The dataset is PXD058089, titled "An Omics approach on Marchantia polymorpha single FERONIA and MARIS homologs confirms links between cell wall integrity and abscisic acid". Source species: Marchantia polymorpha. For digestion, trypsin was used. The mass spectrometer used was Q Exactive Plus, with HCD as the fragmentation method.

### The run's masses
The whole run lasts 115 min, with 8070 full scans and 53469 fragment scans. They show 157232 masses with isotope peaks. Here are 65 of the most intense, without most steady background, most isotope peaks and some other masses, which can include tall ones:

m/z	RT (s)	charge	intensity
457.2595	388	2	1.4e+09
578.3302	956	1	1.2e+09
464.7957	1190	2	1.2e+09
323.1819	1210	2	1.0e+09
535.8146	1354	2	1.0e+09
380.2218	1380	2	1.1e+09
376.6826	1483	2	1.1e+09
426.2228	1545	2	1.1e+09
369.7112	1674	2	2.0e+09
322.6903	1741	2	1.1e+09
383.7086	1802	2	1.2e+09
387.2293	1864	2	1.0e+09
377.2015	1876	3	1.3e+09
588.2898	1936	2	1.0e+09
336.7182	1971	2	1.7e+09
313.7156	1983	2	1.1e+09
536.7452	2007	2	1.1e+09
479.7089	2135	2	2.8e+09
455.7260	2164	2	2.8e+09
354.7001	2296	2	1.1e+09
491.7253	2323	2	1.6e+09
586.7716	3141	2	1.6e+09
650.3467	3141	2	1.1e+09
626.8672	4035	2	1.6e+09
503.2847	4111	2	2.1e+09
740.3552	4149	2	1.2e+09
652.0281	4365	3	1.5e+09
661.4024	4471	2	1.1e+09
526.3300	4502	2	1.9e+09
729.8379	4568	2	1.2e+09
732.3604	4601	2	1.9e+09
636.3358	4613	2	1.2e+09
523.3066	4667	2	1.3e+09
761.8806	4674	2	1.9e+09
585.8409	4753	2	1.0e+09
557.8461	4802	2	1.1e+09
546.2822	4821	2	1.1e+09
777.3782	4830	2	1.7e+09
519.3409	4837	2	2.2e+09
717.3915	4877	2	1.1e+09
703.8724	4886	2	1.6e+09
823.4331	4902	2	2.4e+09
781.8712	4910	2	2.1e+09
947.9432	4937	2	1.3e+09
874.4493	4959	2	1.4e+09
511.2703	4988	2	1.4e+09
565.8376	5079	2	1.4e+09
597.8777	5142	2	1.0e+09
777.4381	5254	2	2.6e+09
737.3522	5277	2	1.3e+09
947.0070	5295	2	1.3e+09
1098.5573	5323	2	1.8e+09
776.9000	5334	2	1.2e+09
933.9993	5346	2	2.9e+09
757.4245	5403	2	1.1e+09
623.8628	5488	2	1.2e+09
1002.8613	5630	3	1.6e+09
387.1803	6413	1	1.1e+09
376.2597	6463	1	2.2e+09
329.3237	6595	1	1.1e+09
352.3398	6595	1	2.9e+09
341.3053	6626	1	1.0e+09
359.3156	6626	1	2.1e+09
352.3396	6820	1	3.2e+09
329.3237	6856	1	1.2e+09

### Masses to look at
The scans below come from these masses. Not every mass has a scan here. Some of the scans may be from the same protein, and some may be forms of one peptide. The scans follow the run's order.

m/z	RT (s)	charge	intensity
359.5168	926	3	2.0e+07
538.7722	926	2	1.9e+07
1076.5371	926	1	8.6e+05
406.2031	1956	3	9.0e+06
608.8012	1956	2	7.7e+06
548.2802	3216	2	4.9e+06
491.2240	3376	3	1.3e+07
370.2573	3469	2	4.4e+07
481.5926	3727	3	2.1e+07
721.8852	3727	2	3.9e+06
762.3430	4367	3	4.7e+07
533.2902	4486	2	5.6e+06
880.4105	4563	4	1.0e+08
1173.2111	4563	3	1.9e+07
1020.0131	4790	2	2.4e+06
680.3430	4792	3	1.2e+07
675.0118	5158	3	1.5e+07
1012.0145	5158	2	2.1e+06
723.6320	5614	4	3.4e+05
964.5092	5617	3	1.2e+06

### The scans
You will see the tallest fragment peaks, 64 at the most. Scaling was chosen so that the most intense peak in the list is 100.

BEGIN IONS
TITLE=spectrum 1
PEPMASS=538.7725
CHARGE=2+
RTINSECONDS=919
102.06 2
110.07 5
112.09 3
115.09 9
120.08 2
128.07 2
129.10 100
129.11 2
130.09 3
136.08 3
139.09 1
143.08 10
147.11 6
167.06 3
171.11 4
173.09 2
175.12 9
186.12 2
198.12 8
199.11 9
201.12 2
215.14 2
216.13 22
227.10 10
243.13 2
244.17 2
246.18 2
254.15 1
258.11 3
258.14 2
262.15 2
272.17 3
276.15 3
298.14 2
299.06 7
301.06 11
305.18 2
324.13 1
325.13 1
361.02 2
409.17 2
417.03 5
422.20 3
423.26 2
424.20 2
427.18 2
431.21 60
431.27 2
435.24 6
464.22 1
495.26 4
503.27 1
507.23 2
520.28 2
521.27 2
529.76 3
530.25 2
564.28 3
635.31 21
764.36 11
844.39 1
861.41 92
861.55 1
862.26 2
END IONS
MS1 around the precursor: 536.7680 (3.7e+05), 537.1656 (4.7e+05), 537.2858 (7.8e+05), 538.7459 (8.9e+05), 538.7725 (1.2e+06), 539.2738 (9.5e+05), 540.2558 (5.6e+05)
Peptide call: SKPEAEYPR (confidence 0.99)
Matched peaks: [(175.12, "y1"), (272.17, "y2"), (435.24, "y3"), (564.28, "y4"), (635.31, "y5"), (764.36, "y6"), (861.41, "y7"), (431.21, "y7++"), (495.26, "y8++"), (216.13, "b2"), (844.39, "y7-NH3"), (422.20, "y7-H2O++"), (198.12, "b2-H2O"), (199.11, "b2-NH3"), (227.10, "int. PE"), (298.14, "int. PEA"), (427.18, "int. PEAE"), (102.06, "imm. E"), (112.09, "imm. R-NH3"), (136.08, "imm. Y")]

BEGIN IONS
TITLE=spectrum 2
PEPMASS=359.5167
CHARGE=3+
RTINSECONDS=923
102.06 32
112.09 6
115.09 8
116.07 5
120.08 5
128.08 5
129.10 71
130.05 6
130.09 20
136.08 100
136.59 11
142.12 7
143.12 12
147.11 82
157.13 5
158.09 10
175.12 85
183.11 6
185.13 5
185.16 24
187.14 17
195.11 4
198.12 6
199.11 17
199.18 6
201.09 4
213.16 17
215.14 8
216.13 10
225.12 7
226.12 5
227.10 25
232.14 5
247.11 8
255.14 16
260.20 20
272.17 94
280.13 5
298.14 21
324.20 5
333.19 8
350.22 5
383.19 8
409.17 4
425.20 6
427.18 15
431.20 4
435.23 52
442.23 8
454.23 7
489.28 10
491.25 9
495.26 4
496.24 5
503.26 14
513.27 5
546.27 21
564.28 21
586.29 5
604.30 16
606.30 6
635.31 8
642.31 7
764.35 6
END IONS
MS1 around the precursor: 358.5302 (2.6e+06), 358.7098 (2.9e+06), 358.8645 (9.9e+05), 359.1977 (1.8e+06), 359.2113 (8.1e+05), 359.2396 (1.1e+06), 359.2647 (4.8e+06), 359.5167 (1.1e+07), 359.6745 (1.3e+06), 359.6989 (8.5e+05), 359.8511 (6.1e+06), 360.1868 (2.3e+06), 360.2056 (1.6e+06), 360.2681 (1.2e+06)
The same neutral mass as scan 1, at another charge and at about the same time. Shared peaks include scan 1's y1, y2, y3, y4, y5, y6, y7++ and y8++.
Peptide call: SKPEAEYPR (confidence 0.99)
Matched peaks: [(175.12, "y1"), (272.17, "y2"), (136.59, "y2++"), (435.23, "y3"), (564.28, "y4"), (635.31, "y5"), (764.35, "y6"), (431.20, "y7++"), (495.26, "y8++"), (216.13, "b2"), (442.23, "b4"), (513.27, "b5"), (642.31, "b6"), (158.09, "y1-NH3"), (255.14, "y2-NH3"), (546.27, "y4-H2O"), (198.12, "b2-H2O"), (199.11, "b2-NH3"), (425.20, "b4-NH3"), (496.24, "b5-NH3"), (201.09, "int. EA"), (227.10, "int. PE"), (280.13, "int. PEA-H2O"), (298.14, "int. PEA"), (427.18, "int. PEAE"), (102.06, "imm. E"), (112.09, "imm. R-NH3"), (136.08, "imm. Y")]

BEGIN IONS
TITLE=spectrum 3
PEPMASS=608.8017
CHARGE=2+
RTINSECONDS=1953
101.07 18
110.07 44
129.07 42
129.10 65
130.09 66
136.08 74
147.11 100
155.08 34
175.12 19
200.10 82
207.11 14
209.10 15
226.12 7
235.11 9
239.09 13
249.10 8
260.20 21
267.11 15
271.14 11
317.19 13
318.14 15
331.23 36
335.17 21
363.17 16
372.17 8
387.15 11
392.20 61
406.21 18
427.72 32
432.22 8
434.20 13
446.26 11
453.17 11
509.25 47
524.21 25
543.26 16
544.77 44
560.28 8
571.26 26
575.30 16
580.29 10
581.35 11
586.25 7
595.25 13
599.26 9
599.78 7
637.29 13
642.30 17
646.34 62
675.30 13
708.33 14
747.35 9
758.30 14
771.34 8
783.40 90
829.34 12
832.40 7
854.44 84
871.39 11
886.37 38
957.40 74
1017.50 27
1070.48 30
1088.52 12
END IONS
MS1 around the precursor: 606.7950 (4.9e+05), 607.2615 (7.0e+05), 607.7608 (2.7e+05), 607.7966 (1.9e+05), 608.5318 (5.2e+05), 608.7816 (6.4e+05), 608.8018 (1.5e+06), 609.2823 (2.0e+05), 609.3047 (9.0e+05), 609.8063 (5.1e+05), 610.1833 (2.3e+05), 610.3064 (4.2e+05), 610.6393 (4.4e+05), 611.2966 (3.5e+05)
Peptide call: GAAYAHAEDAIK (confidence 0.99)
Matched peaks: [(147.11, "y1"), (260.20, "y2"), (331.23, "y3"), (446.26, "y4"), (575.30, "y5"), (646.34, "y6"), (783.40, "y7"), (392.20, "y7++"), (854.44, "y8"), (427.72, "y8++"), (1017.50, "y9"), (509.25, "y9++"), (1088.52, "y10"), (544.77, "y10++"), (580.29, "y11++"), (129.07, "b2"), (200.10, "b3"), (363.17, "b4"), (434.20, "b5"), (571.26, "b6"), (642.30, "b7"), (771.34, "b8"), (886.37, "b9"), (957.40, "b10"), (1070.48, "b11"), (129.10, "y1-H2O"), (130.09, "y1-NH3"), (101.07, "a2"), (335.17, "a4"), (406.21, "a5"), (207.11, "int. AY-CO"), (209.10, "int. AH"), (235.11, "int. AY"), (372.17, "int. YAH"), (387.15, "int. AEDA"), (453.17, "int. HAED"), (110.07, "imm. H"), (136.08, "imm. Y")]

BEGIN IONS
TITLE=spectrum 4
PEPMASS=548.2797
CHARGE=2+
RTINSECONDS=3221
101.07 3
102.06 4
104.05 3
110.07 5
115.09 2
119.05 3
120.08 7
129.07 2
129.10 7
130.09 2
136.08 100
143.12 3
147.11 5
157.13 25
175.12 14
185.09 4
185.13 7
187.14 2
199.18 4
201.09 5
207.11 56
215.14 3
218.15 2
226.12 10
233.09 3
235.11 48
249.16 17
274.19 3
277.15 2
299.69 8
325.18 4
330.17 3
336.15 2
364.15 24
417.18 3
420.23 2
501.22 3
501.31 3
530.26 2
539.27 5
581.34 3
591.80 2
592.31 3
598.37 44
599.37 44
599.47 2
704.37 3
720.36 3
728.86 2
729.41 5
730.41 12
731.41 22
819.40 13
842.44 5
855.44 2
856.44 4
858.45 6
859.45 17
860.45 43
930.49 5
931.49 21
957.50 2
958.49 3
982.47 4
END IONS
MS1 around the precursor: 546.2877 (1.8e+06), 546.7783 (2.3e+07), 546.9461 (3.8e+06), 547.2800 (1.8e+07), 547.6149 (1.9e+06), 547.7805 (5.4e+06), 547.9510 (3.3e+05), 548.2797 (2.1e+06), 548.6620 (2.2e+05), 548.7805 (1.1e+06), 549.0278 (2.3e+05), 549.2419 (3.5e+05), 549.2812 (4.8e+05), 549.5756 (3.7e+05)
Peptide call: LYDGNLMAAK (confidence 0.99)
Matched peaks: [(147.11, "y1"), (218.15, "y2"), (420.23, "y4"), (704.37, "y7"), (819.40, "y8"), (982.47, "y9"), (277.15, "b2"), (129.10, "y1-H2O"), (130.09, "y1-NH3"), (249.16, "a2"), (539.27, "p-H2O++"), (104.05, "imm. M"), (136.08, "imm. Y")]
Likely co-fragmented peptide: YAEMPQVVR [z=2] - y1 175.12, b2 235.11, y2 274.19, b3 364.15, y4 501.31, y5 598.37, y6 729.41, y7 858.45

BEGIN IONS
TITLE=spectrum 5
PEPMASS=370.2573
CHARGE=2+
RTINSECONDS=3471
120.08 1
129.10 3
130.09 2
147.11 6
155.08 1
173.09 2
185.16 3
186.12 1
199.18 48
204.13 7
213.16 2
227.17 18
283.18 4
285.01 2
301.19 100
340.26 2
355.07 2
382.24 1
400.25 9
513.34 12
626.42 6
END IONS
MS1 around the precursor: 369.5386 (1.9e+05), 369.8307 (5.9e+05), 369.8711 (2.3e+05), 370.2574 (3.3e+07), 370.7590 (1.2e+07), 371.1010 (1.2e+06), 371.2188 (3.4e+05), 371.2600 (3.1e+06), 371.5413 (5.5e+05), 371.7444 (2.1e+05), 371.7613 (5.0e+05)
Peptide call: LLLVPGK (confidence 0.99)
Matched peaks: [(147.11, "y1"), (204.13, "y2"), (301.19, "y3"), (400.25, "y4"), (513.34, "y5"), (626.42, "y6"), (227.17, "b2"), (340.26, "b3"), (129.10, "y1-H2O"), (130.09, "y1-NH3"), (186.12, "y2-H2O"), (283.18, "y3-H2O"), (382.24, "y4-H2O"), (199.18, "a2"), (155.08, "int. PG"), (185.16, "int. LV-CO"), (213.16, "int. LV")]

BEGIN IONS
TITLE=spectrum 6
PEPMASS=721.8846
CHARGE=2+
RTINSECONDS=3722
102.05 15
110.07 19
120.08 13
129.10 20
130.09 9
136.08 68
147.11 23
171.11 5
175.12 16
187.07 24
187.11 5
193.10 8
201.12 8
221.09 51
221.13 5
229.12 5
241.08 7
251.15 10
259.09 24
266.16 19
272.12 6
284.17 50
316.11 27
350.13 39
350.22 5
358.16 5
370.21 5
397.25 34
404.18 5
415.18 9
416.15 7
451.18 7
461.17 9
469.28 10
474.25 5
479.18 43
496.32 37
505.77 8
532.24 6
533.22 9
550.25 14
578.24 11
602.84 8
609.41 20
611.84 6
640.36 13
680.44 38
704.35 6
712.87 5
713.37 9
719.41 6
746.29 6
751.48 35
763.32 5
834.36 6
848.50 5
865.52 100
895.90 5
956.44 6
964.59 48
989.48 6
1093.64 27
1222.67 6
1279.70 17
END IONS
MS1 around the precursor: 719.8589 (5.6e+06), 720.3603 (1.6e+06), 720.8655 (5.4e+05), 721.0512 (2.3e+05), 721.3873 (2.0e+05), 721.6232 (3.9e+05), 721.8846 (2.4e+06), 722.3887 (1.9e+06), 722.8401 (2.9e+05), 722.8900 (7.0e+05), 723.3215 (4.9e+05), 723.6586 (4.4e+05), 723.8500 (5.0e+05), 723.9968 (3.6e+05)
Peptide call: YGEEVNAAIVLHK (confidence 0.99)
Matched peaks: [(147.11, "y1"), (284.17, "y2"), (397.25, "y3"), (496.32, "y4"), (609.41, "y5"), (680.44, "y6"), (751.48, "y7"), (865.52, "y8"), (964.59, "y9"), (1093.64, "y10"), (1222.67, "y11"), (611.84, "y11++"), (1279.70, "y12"), (640.36, "y12++"), (221.09, "b2"), (350.13, "b3"), (479.18, "b4"), (578.24, "b5"), (763.32, "b7"), (834.36, "b8"), (129.10, "y1-H2O"), (130.09, "y1-NH3"), (266.16, "y2-H2O"), (848.50, "y8-NH3"), (602.84, "y11-H2O++"), (461.17, "b4-H2O"), (746.29, "b7-NH3"), (193.10, "a2"), (451.18, "a4"), (550.25, "a5"), (712.87, "p-H2O++"), (713.37, "p-NH3++"), (187.07, "int. GE"), (201.12, "int. EV-CO"), (229.12, "int. EV"), (241.08, "int. EE-H2O"), (251.15, "int. LH"), (259.09, "int. EE"), (316.11, "int. GEE"), (350.22, "int. VLH"), (358.16, "int. EEV"), (370.21, "int. NAAI"), (415.18, "int. GEEV"), (102.05, "imm. E"), (110.07, "imm. H"), (136.08, "imm. Y")]

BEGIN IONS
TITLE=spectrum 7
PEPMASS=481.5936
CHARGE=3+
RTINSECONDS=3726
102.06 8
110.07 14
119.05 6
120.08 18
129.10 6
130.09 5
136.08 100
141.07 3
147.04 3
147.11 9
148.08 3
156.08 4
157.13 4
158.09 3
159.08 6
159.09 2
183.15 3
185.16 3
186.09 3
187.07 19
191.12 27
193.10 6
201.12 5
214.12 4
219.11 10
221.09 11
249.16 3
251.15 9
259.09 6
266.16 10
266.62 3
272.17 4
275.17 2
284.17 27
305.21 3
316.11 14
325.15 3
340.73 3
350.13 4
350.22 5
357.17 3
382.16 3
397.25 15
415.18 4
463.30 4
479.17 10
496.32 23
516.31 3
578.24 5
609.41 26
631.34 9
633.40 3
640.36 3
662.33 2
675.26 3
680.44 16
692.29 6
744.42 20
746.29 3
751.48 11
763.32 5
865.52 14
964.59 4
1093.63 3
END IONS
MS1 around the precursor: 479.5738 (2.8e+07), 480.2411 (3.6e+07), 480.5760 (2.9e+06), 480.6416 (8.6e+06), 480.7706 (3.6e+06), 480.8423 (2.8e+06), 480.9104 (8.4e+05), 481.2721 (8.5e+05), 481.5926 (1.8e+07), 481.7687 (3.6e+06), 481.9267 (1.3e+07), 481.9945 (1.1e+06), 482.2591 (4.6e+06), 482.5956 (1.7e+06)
Same neutral mass as scan 6, in a different charge state and at about the same time. Shared peaks include scan 6's y4, y5, y6, y7, y8, y9, y10 and y12++.
Peptide call: YGEEVNAAIVLHK (confidence 0.99)
Matched peaks: [(147.11, "y1"), (284.17, "y2"), (397.25, "y3"), (496.32, "y4"), (609.41, "y5"), (305.21, "y5++"), (680.44, "y6"), (340.73, "y6++"), (751.48, "y7"), (865.52, "y8"), (964.59, "y9"), (1093.63, "y10"), (640.36, "y12++"), (221.09, "b2"), (350.13, "b3"), (479.17, "b4"), (578.24, "b5"), (692.29, "b6"), (763.32, "b7"), (129.10, "y1-H2O"), (130.09, "y1-NH3"), (266.16, "y2-H2O"), (675.26, "b6-NH3"), (746.29, "b7-NH3"), (193.10, "a2"), (158.09, "int. NA-CO"), (159.08, "int. GE-CO"), (186.09, "int. NA"), (187.07, "int. GE"), (214.12, "int. VN"), (251.15, "int. LH"), (259.09, "int. EE"), (316.11, "int. GEE"), (350.22, "int. VLH"), (415.18, "int. GEEV"), (463.30, "int. IVLH"), (102.06, "imm. E"), (110.07, "imm. H"), (136.08, "imm. Y")]

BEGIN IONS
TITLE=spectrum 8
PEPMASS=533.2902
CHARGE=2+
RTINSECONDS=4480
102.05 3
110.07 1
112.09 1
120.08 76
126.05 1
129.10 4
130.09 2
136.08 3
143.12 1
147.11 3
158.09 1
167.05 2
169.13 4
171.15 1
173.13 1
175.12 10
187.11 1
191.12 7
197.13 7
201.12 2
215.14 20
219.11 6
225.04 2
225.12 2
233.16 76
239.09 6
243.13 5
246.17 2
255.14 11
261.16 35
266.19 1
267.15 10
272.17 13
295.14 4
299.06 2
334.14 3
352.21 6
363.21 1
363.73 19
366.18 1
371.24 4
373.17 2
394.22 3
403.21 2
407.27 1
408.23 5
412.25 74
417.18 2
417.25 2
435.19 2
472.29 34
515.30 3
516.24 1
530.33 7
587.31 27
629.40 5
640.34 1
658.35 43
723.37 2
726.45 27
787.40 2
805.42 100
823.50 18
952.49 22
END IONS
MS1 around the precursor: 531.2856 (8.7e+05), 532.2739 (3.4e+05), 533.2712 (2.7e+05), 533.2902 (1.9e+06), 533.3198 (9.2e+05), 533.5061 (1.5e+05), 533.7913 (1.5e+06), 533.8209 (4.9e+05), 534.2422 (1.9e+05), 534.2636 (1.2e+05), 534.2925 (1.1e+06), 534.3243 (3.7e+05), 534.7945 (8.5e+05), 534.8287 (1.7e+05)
Peptide call: IFFADTVPR (confidence 0.99)
Matched peaks: [(175.12, "y1"), (272.17, "y2"), (371.24, "y3"), (472.29, "y4"), (587.31, "y5"), (658.35, "y6"), (805.42, "y7"), (403.21, "y7++"), (952.49, "y8"), (261.16, "b2"), (408.23, "b3"), (158.09, "y1-NH3"), (255.14, "y2-NH3"), (640.34, "y6-H2O"), (787.40, "y7-H2O"), (233.16, "a2"), (169.13, "int. VP-CO"), (173.13, "int. TV-CO"), (191.12, "int. FA-CO"), (197.13, "int. VP"), (201.12, "int. TV"), (219.11, "int. FA"), (267.15, "int. FF-CO"), (295.14, "int. FF"), (334.14, "int. FAD"), (366.18, "int. FFA"), (435.19, "int. FADT"), (112.09, "imm. R-NH3"), (120.08, "imm. F")]

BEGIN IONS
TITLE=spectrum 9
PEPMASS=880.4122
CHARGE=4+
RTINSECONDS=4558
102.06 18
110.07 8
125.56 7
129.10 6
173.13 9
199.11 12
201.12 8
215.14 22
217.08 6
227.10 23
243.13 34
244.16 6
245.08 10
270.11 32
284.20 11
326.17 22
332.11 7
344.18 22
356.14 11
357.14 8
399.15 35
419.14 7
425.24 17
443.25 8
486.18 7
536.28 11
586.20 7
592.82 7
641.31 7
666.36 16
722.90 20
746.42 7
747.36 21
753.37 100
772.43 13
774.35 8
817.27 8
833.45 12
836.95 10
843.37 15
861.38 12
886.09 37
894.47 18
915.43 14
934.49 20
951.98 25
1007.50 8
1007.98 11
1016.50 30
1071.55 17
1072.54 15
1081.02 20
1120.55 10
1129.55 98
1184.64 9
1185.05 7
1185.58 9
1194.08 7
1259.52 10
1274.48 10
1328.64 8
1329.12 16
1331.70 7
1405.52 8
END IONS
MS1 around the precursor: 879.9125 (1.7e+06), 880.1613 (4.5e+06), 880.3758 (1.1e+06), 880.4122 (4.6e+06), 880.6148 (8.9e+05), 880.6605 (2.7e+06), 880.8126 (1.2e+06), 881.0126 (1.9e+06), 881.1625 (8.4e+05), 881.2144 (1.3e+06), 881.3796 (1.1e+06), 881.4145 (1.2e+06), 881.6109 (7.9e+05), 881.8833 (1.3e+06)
Peptide call: LETVSEDSPGDEPEEDDEVLFLHTSGTTSRPK via the M+2 peak (confidence 0.99)
Matched peaks: [(244.16, "y2"), (746.42, "y7"), (833.45, "y8"), (934.49, "y9"), (1071.55, "y10"), (536.28, "y10++"), (1184.64, "y11"), (592.82, "y11++"), (1331.70, "y12"), (666.36, "y12++"), (722.90, "y13++"), (772.43, "y14++"), (836.95, "y15++"), (894.47, "y16++"), (951.98, "y17++"), (1016.50, "y18++"), (1081.02, "y19++"), (1129.55, "y20++"), (753.37, "y20+++"), (1194.08, "y21++"), (886.09, "y24+++"), (243.13, "b2"), (344.18, "b3"), (443.25, "b4"), (774.35, "b7"), (861.38, "b8"), (1259.52, "b12"), (129.10, "y1-H2O"), (1007.50, "y18-H2O++"), (1007.98, "y18-NH3++"), (1120.55, "y20-H2O++"), (326.17, "b3-H2O"), (425.24, "b4-H2O"), (641.31, "b6-H2O"), (843.37, "b8-H2O"), (215.14, "a2"), (173.13, "int. TV-CO"), (199.11, "int. EP-CO"), (201.12, "int. TV"), (217.08, "int. SE"), (227.10, "int. EP"), (245.08, "int. ED"), (270.11, "int. PGD"), (332.11, "int. SED"), (356.14, "int. EPE"), (357.14, "int. DSPG"), (399.15, "int. PGDE"), (419.14, "int. SEDS"), (586.20, "int. PEEDD"), (102.06, "imm. E"), (110.07, "imm. H")]

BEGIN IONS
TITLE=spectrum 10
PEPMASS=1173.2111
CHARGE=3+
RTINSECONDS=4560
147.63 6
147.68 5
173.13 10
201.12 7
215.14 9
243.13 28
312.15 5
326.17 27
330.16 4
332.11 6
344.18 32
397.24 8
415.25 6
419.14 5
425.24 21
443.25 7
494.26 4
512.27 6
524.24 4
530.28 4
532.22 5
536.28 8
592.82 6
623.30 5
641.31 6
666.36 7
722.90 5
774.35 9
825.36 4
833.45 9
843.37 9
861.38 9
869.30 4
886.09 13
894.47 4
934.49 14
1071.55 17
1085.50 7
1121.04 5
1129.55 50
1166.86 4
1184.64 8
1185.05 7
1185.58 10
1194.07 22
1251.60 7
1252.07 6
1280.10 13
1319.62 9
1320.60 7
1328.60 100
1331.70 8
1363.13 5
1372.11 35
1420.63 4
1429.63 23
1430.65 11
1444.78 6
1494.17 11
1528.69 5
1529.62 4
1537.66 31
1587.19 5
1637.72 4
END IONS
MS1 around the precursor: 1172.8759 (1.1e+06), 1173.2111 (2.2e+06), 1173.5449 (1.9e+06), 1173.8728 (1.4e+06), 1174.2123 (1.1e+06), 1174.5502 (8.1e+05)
Peptide call: LETVSEDSPGDEPEEDDEVLFLHTSGTTSRPK via the M+1 peak (confidence 0.99)
Matched peaks: [(833.45, "y8"), (934.49, "y9"), (1071.55, "y10"), (536.28, "y10++"), (1184.64, "y11"), (592.82, "y11++"), (1331.70, "y12"), (666.36, "y12++"), (1444.78, "y13"), (722.90, "y13++"), (894.47, "y16++"), (1129.55, "y20++"), (1194.07, "y21++"), (1251.60, "y22++"), (1280.10, "y23++"), (1328.60, "y24++"), (1429.63, "y26++"), (1494.17, "y27++"), (243.13, "b2"), (344.18, "b3"), (443.25, "b4"), (530.28, "b5"), (774.35, "b7"), (861.38, "b8"), (1121.04, "y20-NH3++"), (1185.05, "y21-H2O++"), (1319.62, "y24-H2O++"), (1363.13, "y25-H2O++"), (1420.63, "y26-H2O++"), (1528.69, "y28-H2O++"), (326.17, "b3-H2O"), (425.24, "b4-H2O"), (512.27, "b5-H2O"), (641.31, "b6-H2O"), (843.37, "b8-H2O"), (215.14, "a2"), (415.25, "a4"), (1166.86, "p-H2O+++"), (173.13, "int. TV-CO"), (201.12, "int. TV"), (312.15, "int. ETV-H2O"), (330.16, "int. ETV"), (332.11, "int. SED"), (419.14, "int. SEDS")]

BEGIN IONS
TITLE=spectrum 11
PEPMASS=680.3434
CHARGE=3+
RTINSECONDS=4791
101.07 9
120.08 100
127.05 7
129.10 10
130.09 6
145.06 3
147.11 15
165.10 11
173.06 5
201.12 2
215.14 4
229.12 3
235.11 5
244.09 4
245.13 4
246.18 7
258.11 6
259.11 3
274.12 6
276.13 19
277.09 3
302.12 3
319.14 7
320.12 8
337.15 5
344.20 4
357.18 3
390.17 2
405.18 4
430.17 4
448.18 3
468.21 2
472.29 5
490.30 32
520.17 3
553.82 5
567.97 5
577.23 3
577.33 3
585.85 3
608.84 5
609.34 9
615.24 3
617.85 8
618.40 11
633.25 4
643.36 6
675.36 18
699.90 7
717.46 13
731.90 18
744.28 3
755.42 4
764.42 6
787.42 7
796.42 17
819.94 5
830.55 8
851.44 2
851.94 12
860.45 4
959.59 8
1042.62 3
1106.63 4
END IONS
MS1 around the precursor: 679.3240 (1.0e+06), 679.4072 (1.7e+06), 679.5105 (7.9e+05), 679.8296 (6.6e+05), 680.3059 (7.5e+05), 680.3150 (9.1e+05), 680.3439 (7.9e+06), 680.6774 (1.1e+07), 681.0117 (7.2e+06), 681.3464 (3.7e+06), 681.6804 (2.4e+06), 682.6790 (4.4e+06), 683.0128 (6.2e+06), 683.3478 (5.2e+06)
Peptide call: GDFQELDQM[Oxidation]EIVKPFVK (confidence 0.99)
Matched peaks: [(147.11, "y1"), (246.18, "y2"), (490.30, "y4"), (717.46, "y6"), (830.55, "y7"), (959.59, "y8"), (1106.63, "y9"), (553.82, "y9++"), (617.85, "y10++"), (675.36, "y11++"), (731.90, "y12++"), (796.42, "y13++"), (860.45, "y14++"), (173.06, "b2"), (320.12, "b3"), (448.18, "b4"), (577.23, "b5"), (129.10, "y1-H2O"), (130.09, "y1-NH3"), (472.29, "y4-H2O"), (1042.62, "y9-CH4SO"), (585.85, "y10-CH4SO++"), (608.84, "y10-H2O++"), (609.34, "y10-NH3++"), (643.36, "y11-CH4SO++"), (699.90, "y12-CH4SO++"), (764.42, "y13-CH4SO++"), (787.42, "y13-H2O++"), (851.44, "y14-H2O++"), (851.94, "y14-NH3++"), (302.12, "b3-H2O"), (430.17, "b4-H2O"), (145.06, "a2"), (201.12, "int. LD-CO"), (229.12, "int. LD"), (244.09, "int. DQ"), (245.13, "int. PF"), (258.11, "int. QE"), (276.13, "int. FQ"), (277.09, "int. M[Oxidation]E"), (344.20, "int. PFV"), (357.18, "int. LDQ"), (390.17, "int. M[Oxidation]EI"), (520.17, "int. DQM[Oxidation]E"), (101.07, "imm. Q"), (120.08, "imm. F")]

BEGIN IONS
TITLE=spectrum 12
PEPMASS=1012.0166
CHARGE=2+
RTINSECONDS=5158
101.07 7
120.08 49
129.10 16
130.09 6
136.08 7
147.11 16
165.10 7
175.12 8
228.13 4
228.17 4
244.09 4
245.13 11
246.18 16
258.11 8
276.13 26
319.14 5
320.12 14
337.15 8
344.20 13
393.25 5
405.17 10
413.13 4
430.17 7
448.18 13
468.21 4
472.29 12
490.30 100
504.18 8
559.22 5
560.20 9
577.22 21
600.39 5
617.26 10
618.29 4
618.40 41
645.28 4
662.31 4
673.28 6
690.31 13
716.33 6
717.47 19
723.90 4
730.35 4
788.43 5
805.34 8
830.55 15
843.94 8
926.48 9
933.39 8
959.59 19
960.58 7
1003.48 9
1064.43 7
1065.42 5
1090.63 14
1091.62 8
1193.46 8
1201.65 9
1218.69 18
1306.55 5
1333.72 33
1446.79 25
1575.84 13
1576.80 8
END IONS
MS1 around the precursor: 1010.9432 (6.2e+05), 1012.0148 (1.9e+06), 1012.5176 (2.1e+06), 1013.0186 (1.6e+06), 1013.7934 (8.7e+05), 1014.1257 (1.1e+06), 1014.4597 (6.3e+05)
Relative to scan 11, this peptide measures about 15.99 Da lighter. Shared peaks include that scan's b4, b5, y1, y2, y4, y6, y7 and y8. Moved by the same mass, divided by the ion's charge: scan 11's y9 to 1090.63, y13++ to 788.43.
Peptide call: GDFQELDQMEIVKPFVK (confidence 0.99)
Matched peaks: [(147.11, "y1"), (246.18, "y2"), (393.25, "y3"), (490.30, "y4"), (618.40, "y5"), (717.47, "y6"), (830.55, "y7"), (959.59, "y8"), (1090.63, "y9"), (1218.69, "y10"), (1333.72, "y11"), (1446.79, "y12"), (1575.84, "y13"), (788.43, "y13++"), (320.12, "b3"), (448.18, "b4"), (577.22, "b5"), (690.31, "b6"), (805.34, "b7"), (933.39, "b8"), (1064.43, "b9"), (1306.55, "b11"), (129.10, "y1-H2O"), (130.09, "y1-NH3"), (228.17, "y2-H2O"), (472.29, "y4-H2O"), (843.94, "y14-NH3++"), (430.17, "b4-H2O"), (559.22, "b5-H2O"), (560.20, "b5-NH3"), (673.28, "b6-NH3"), (662.31, "a6"), (244.09, "int. DQ"), (245.13, "int. PF"), (258.11, "int. QE"), (276.13, "int. FQ"), (344.20, "int. PFV"), (405.17, "int. FQE"), (504.18, "int. DQME"), (101.07, "imm. Q"), (120.08, "imm. F")]

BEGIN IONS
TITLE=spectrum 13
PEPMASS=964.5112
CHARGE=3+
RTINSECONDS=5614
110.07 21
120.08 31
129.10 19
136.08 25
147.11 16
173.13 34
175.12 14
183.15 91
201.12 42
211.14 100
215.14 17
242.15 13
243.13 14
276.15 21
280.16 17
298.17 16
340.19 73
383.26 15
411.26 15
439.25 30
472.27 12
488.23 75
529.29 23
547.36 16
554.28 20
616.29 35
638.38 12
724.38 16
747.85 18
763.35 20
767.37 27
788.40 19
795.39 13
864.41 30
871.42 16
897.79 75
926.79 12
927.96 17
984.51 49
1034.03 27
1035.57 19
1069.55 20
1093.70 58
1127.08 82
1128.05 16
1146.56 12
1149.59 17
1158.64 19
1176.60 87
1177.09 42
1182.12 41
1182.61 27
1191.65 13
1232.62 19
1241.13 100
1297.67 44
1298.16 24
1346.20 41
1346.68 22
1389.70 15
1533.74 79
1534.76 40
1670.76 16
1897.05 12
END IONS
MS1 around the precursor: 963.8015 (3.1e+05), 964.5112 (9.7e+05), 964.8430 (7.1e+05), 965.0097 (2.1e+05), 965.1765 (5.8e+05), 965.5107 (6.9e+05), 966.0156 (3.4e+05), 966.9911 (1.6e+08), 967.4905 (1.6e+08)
Peptide call: ISPLEVDAVLLAHPSVSEAVTFGAPDEK (confidence 0.90)
Matched peaks: [(147.11, "y1"), (276.15, "y2"), (488.23, "y4"), (616.29, "y6"), (763.35, "y7"), (864.41, "y8"), (1533.74, "y15"), (767.37, "y15++"), (871.42, "y17++"), (927.96, "y18++"), (984.51, "y19++"), (1034.03, "y20++"), (1069.55, "y21++"), (1127.08, "y22++"), (1176.60, "y23++"), (1241.13, "y24++"), (1297.67, "y25++"), (1346.20, "y26++"), (897.79, "y26+++"), (1389.70, "y27++"), (201.12, "b2"), (298.17, "b3"), (411.26, "b4"), (129.10, "y1-H2O"), (1232.62, "y24-NH3++"), (280.16, "b3-H2O"), (173.13, "a2"), (383.26, "a4"), (183.15, "int. PL-CO"), (211.14, "int. PL"), (215.14, "int. LE-CO"), (243.13, "int. LE"), (340.19, "int. PLE"), (439.25, "int. PLEV"), (554.28, "int. PLEVD"), (110.07, "imm. H"), (120.08, "imm. F")]

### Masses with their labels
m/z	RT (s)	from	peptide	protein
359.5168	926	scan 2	SKPEAEYPR	2-hydroxyacyl-CoA lyase (A0A176W849)
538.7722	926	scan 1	SKPEAEYPR	2-hydroxyacyl-CoA lyase (A0A176W849)
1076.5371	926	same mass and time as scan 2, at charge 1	SKPEAEYPR	2-hydroxyacyl-CoA lyase (A0A176W849)
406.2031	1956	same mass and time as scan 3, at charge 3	GAAYAHAEDAIK	2-hydroxyacyl-CoA lyase (A0A176W849)
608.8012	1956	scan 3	GAAYAHAEDAIK	2-hydroxyacyl-CoA lyase (A0A176W849)
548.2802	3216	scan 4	LYDGNLMAAK	2-hydroxyacyl-CoA lyase (A0A176W849)
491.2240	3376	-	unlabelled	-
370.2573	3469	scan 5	LLLVPGK	2-hydroxyacyl-CoA lyase (A0A176W849)
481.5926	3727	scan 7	YGEEVNAAIVLHK	2-hydroxyacyl-CoA lyase (A0A176W849)
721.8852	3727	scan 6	YGEEVNAAIVLHK	2-hydroxyacyl-CoA lyase (A0A176W849)
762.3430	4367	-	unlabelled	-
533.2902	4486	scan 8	IFFADTVPR	2-hydroxyacyl-CoA lyase (A0A176W849)
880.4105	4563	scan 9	LETVSEDSPGDEPEEDDEVLFLHTSGTTSRPK via the M+2 peak	2-hydroxyacyl-CoA lyase (A0A176W849)
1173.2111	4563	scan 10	LETVSEDSPGDEPEEDDEVLFLHTSGTTSRPK via the M+1 peak	2-hydroxyacyl-CoA lyase (A0A176W849)
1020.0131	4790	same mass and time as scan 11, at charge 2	GDFQELDQM[Oxidation]EIVKPFVK	2-hydroxyacyl-CoA lyase (A0A176W849)
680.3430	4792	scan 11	GDFQELDQM[Oxidation]EIVKPFVK	2-hydroxyacyl-CoA lyase (A0A176W849)
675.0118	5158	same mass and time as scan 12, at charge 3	GDFQELDQMEIVKPFVK	2-hydroxyacyl-CoA lyase (A0A176W849)
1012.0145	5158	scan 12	GDFQELDQMEIVKPFVK	2-hydroxyacyl-CoA lyase (A0A176W849)
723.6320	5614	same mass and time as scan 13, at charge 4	ISPLEVDAVLLAHPSVSEAVTFGAPDEK	2-hydroxyacyl-CoA lyase (A0A176W849)
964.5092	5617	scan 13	ISPLEVDAVLLAHPSVSEAVTFGAPDEK	2-hydroxyacyl-CoA lyase (A0A176W849)

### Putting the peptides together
- Scans 1, 2, 3, 4, 5, 6, 7, 8, 9, 10, 11, 12 and 13: 9 peptides of 2-hydroxyacyl-CoA lyase (AXG93_3114s1020, A0A176W849). These scans cover residues 106-112, 152-183, 278-286, 426-466, 492-500, 534-543, 641-657 and 755-766 of its 1101 residues.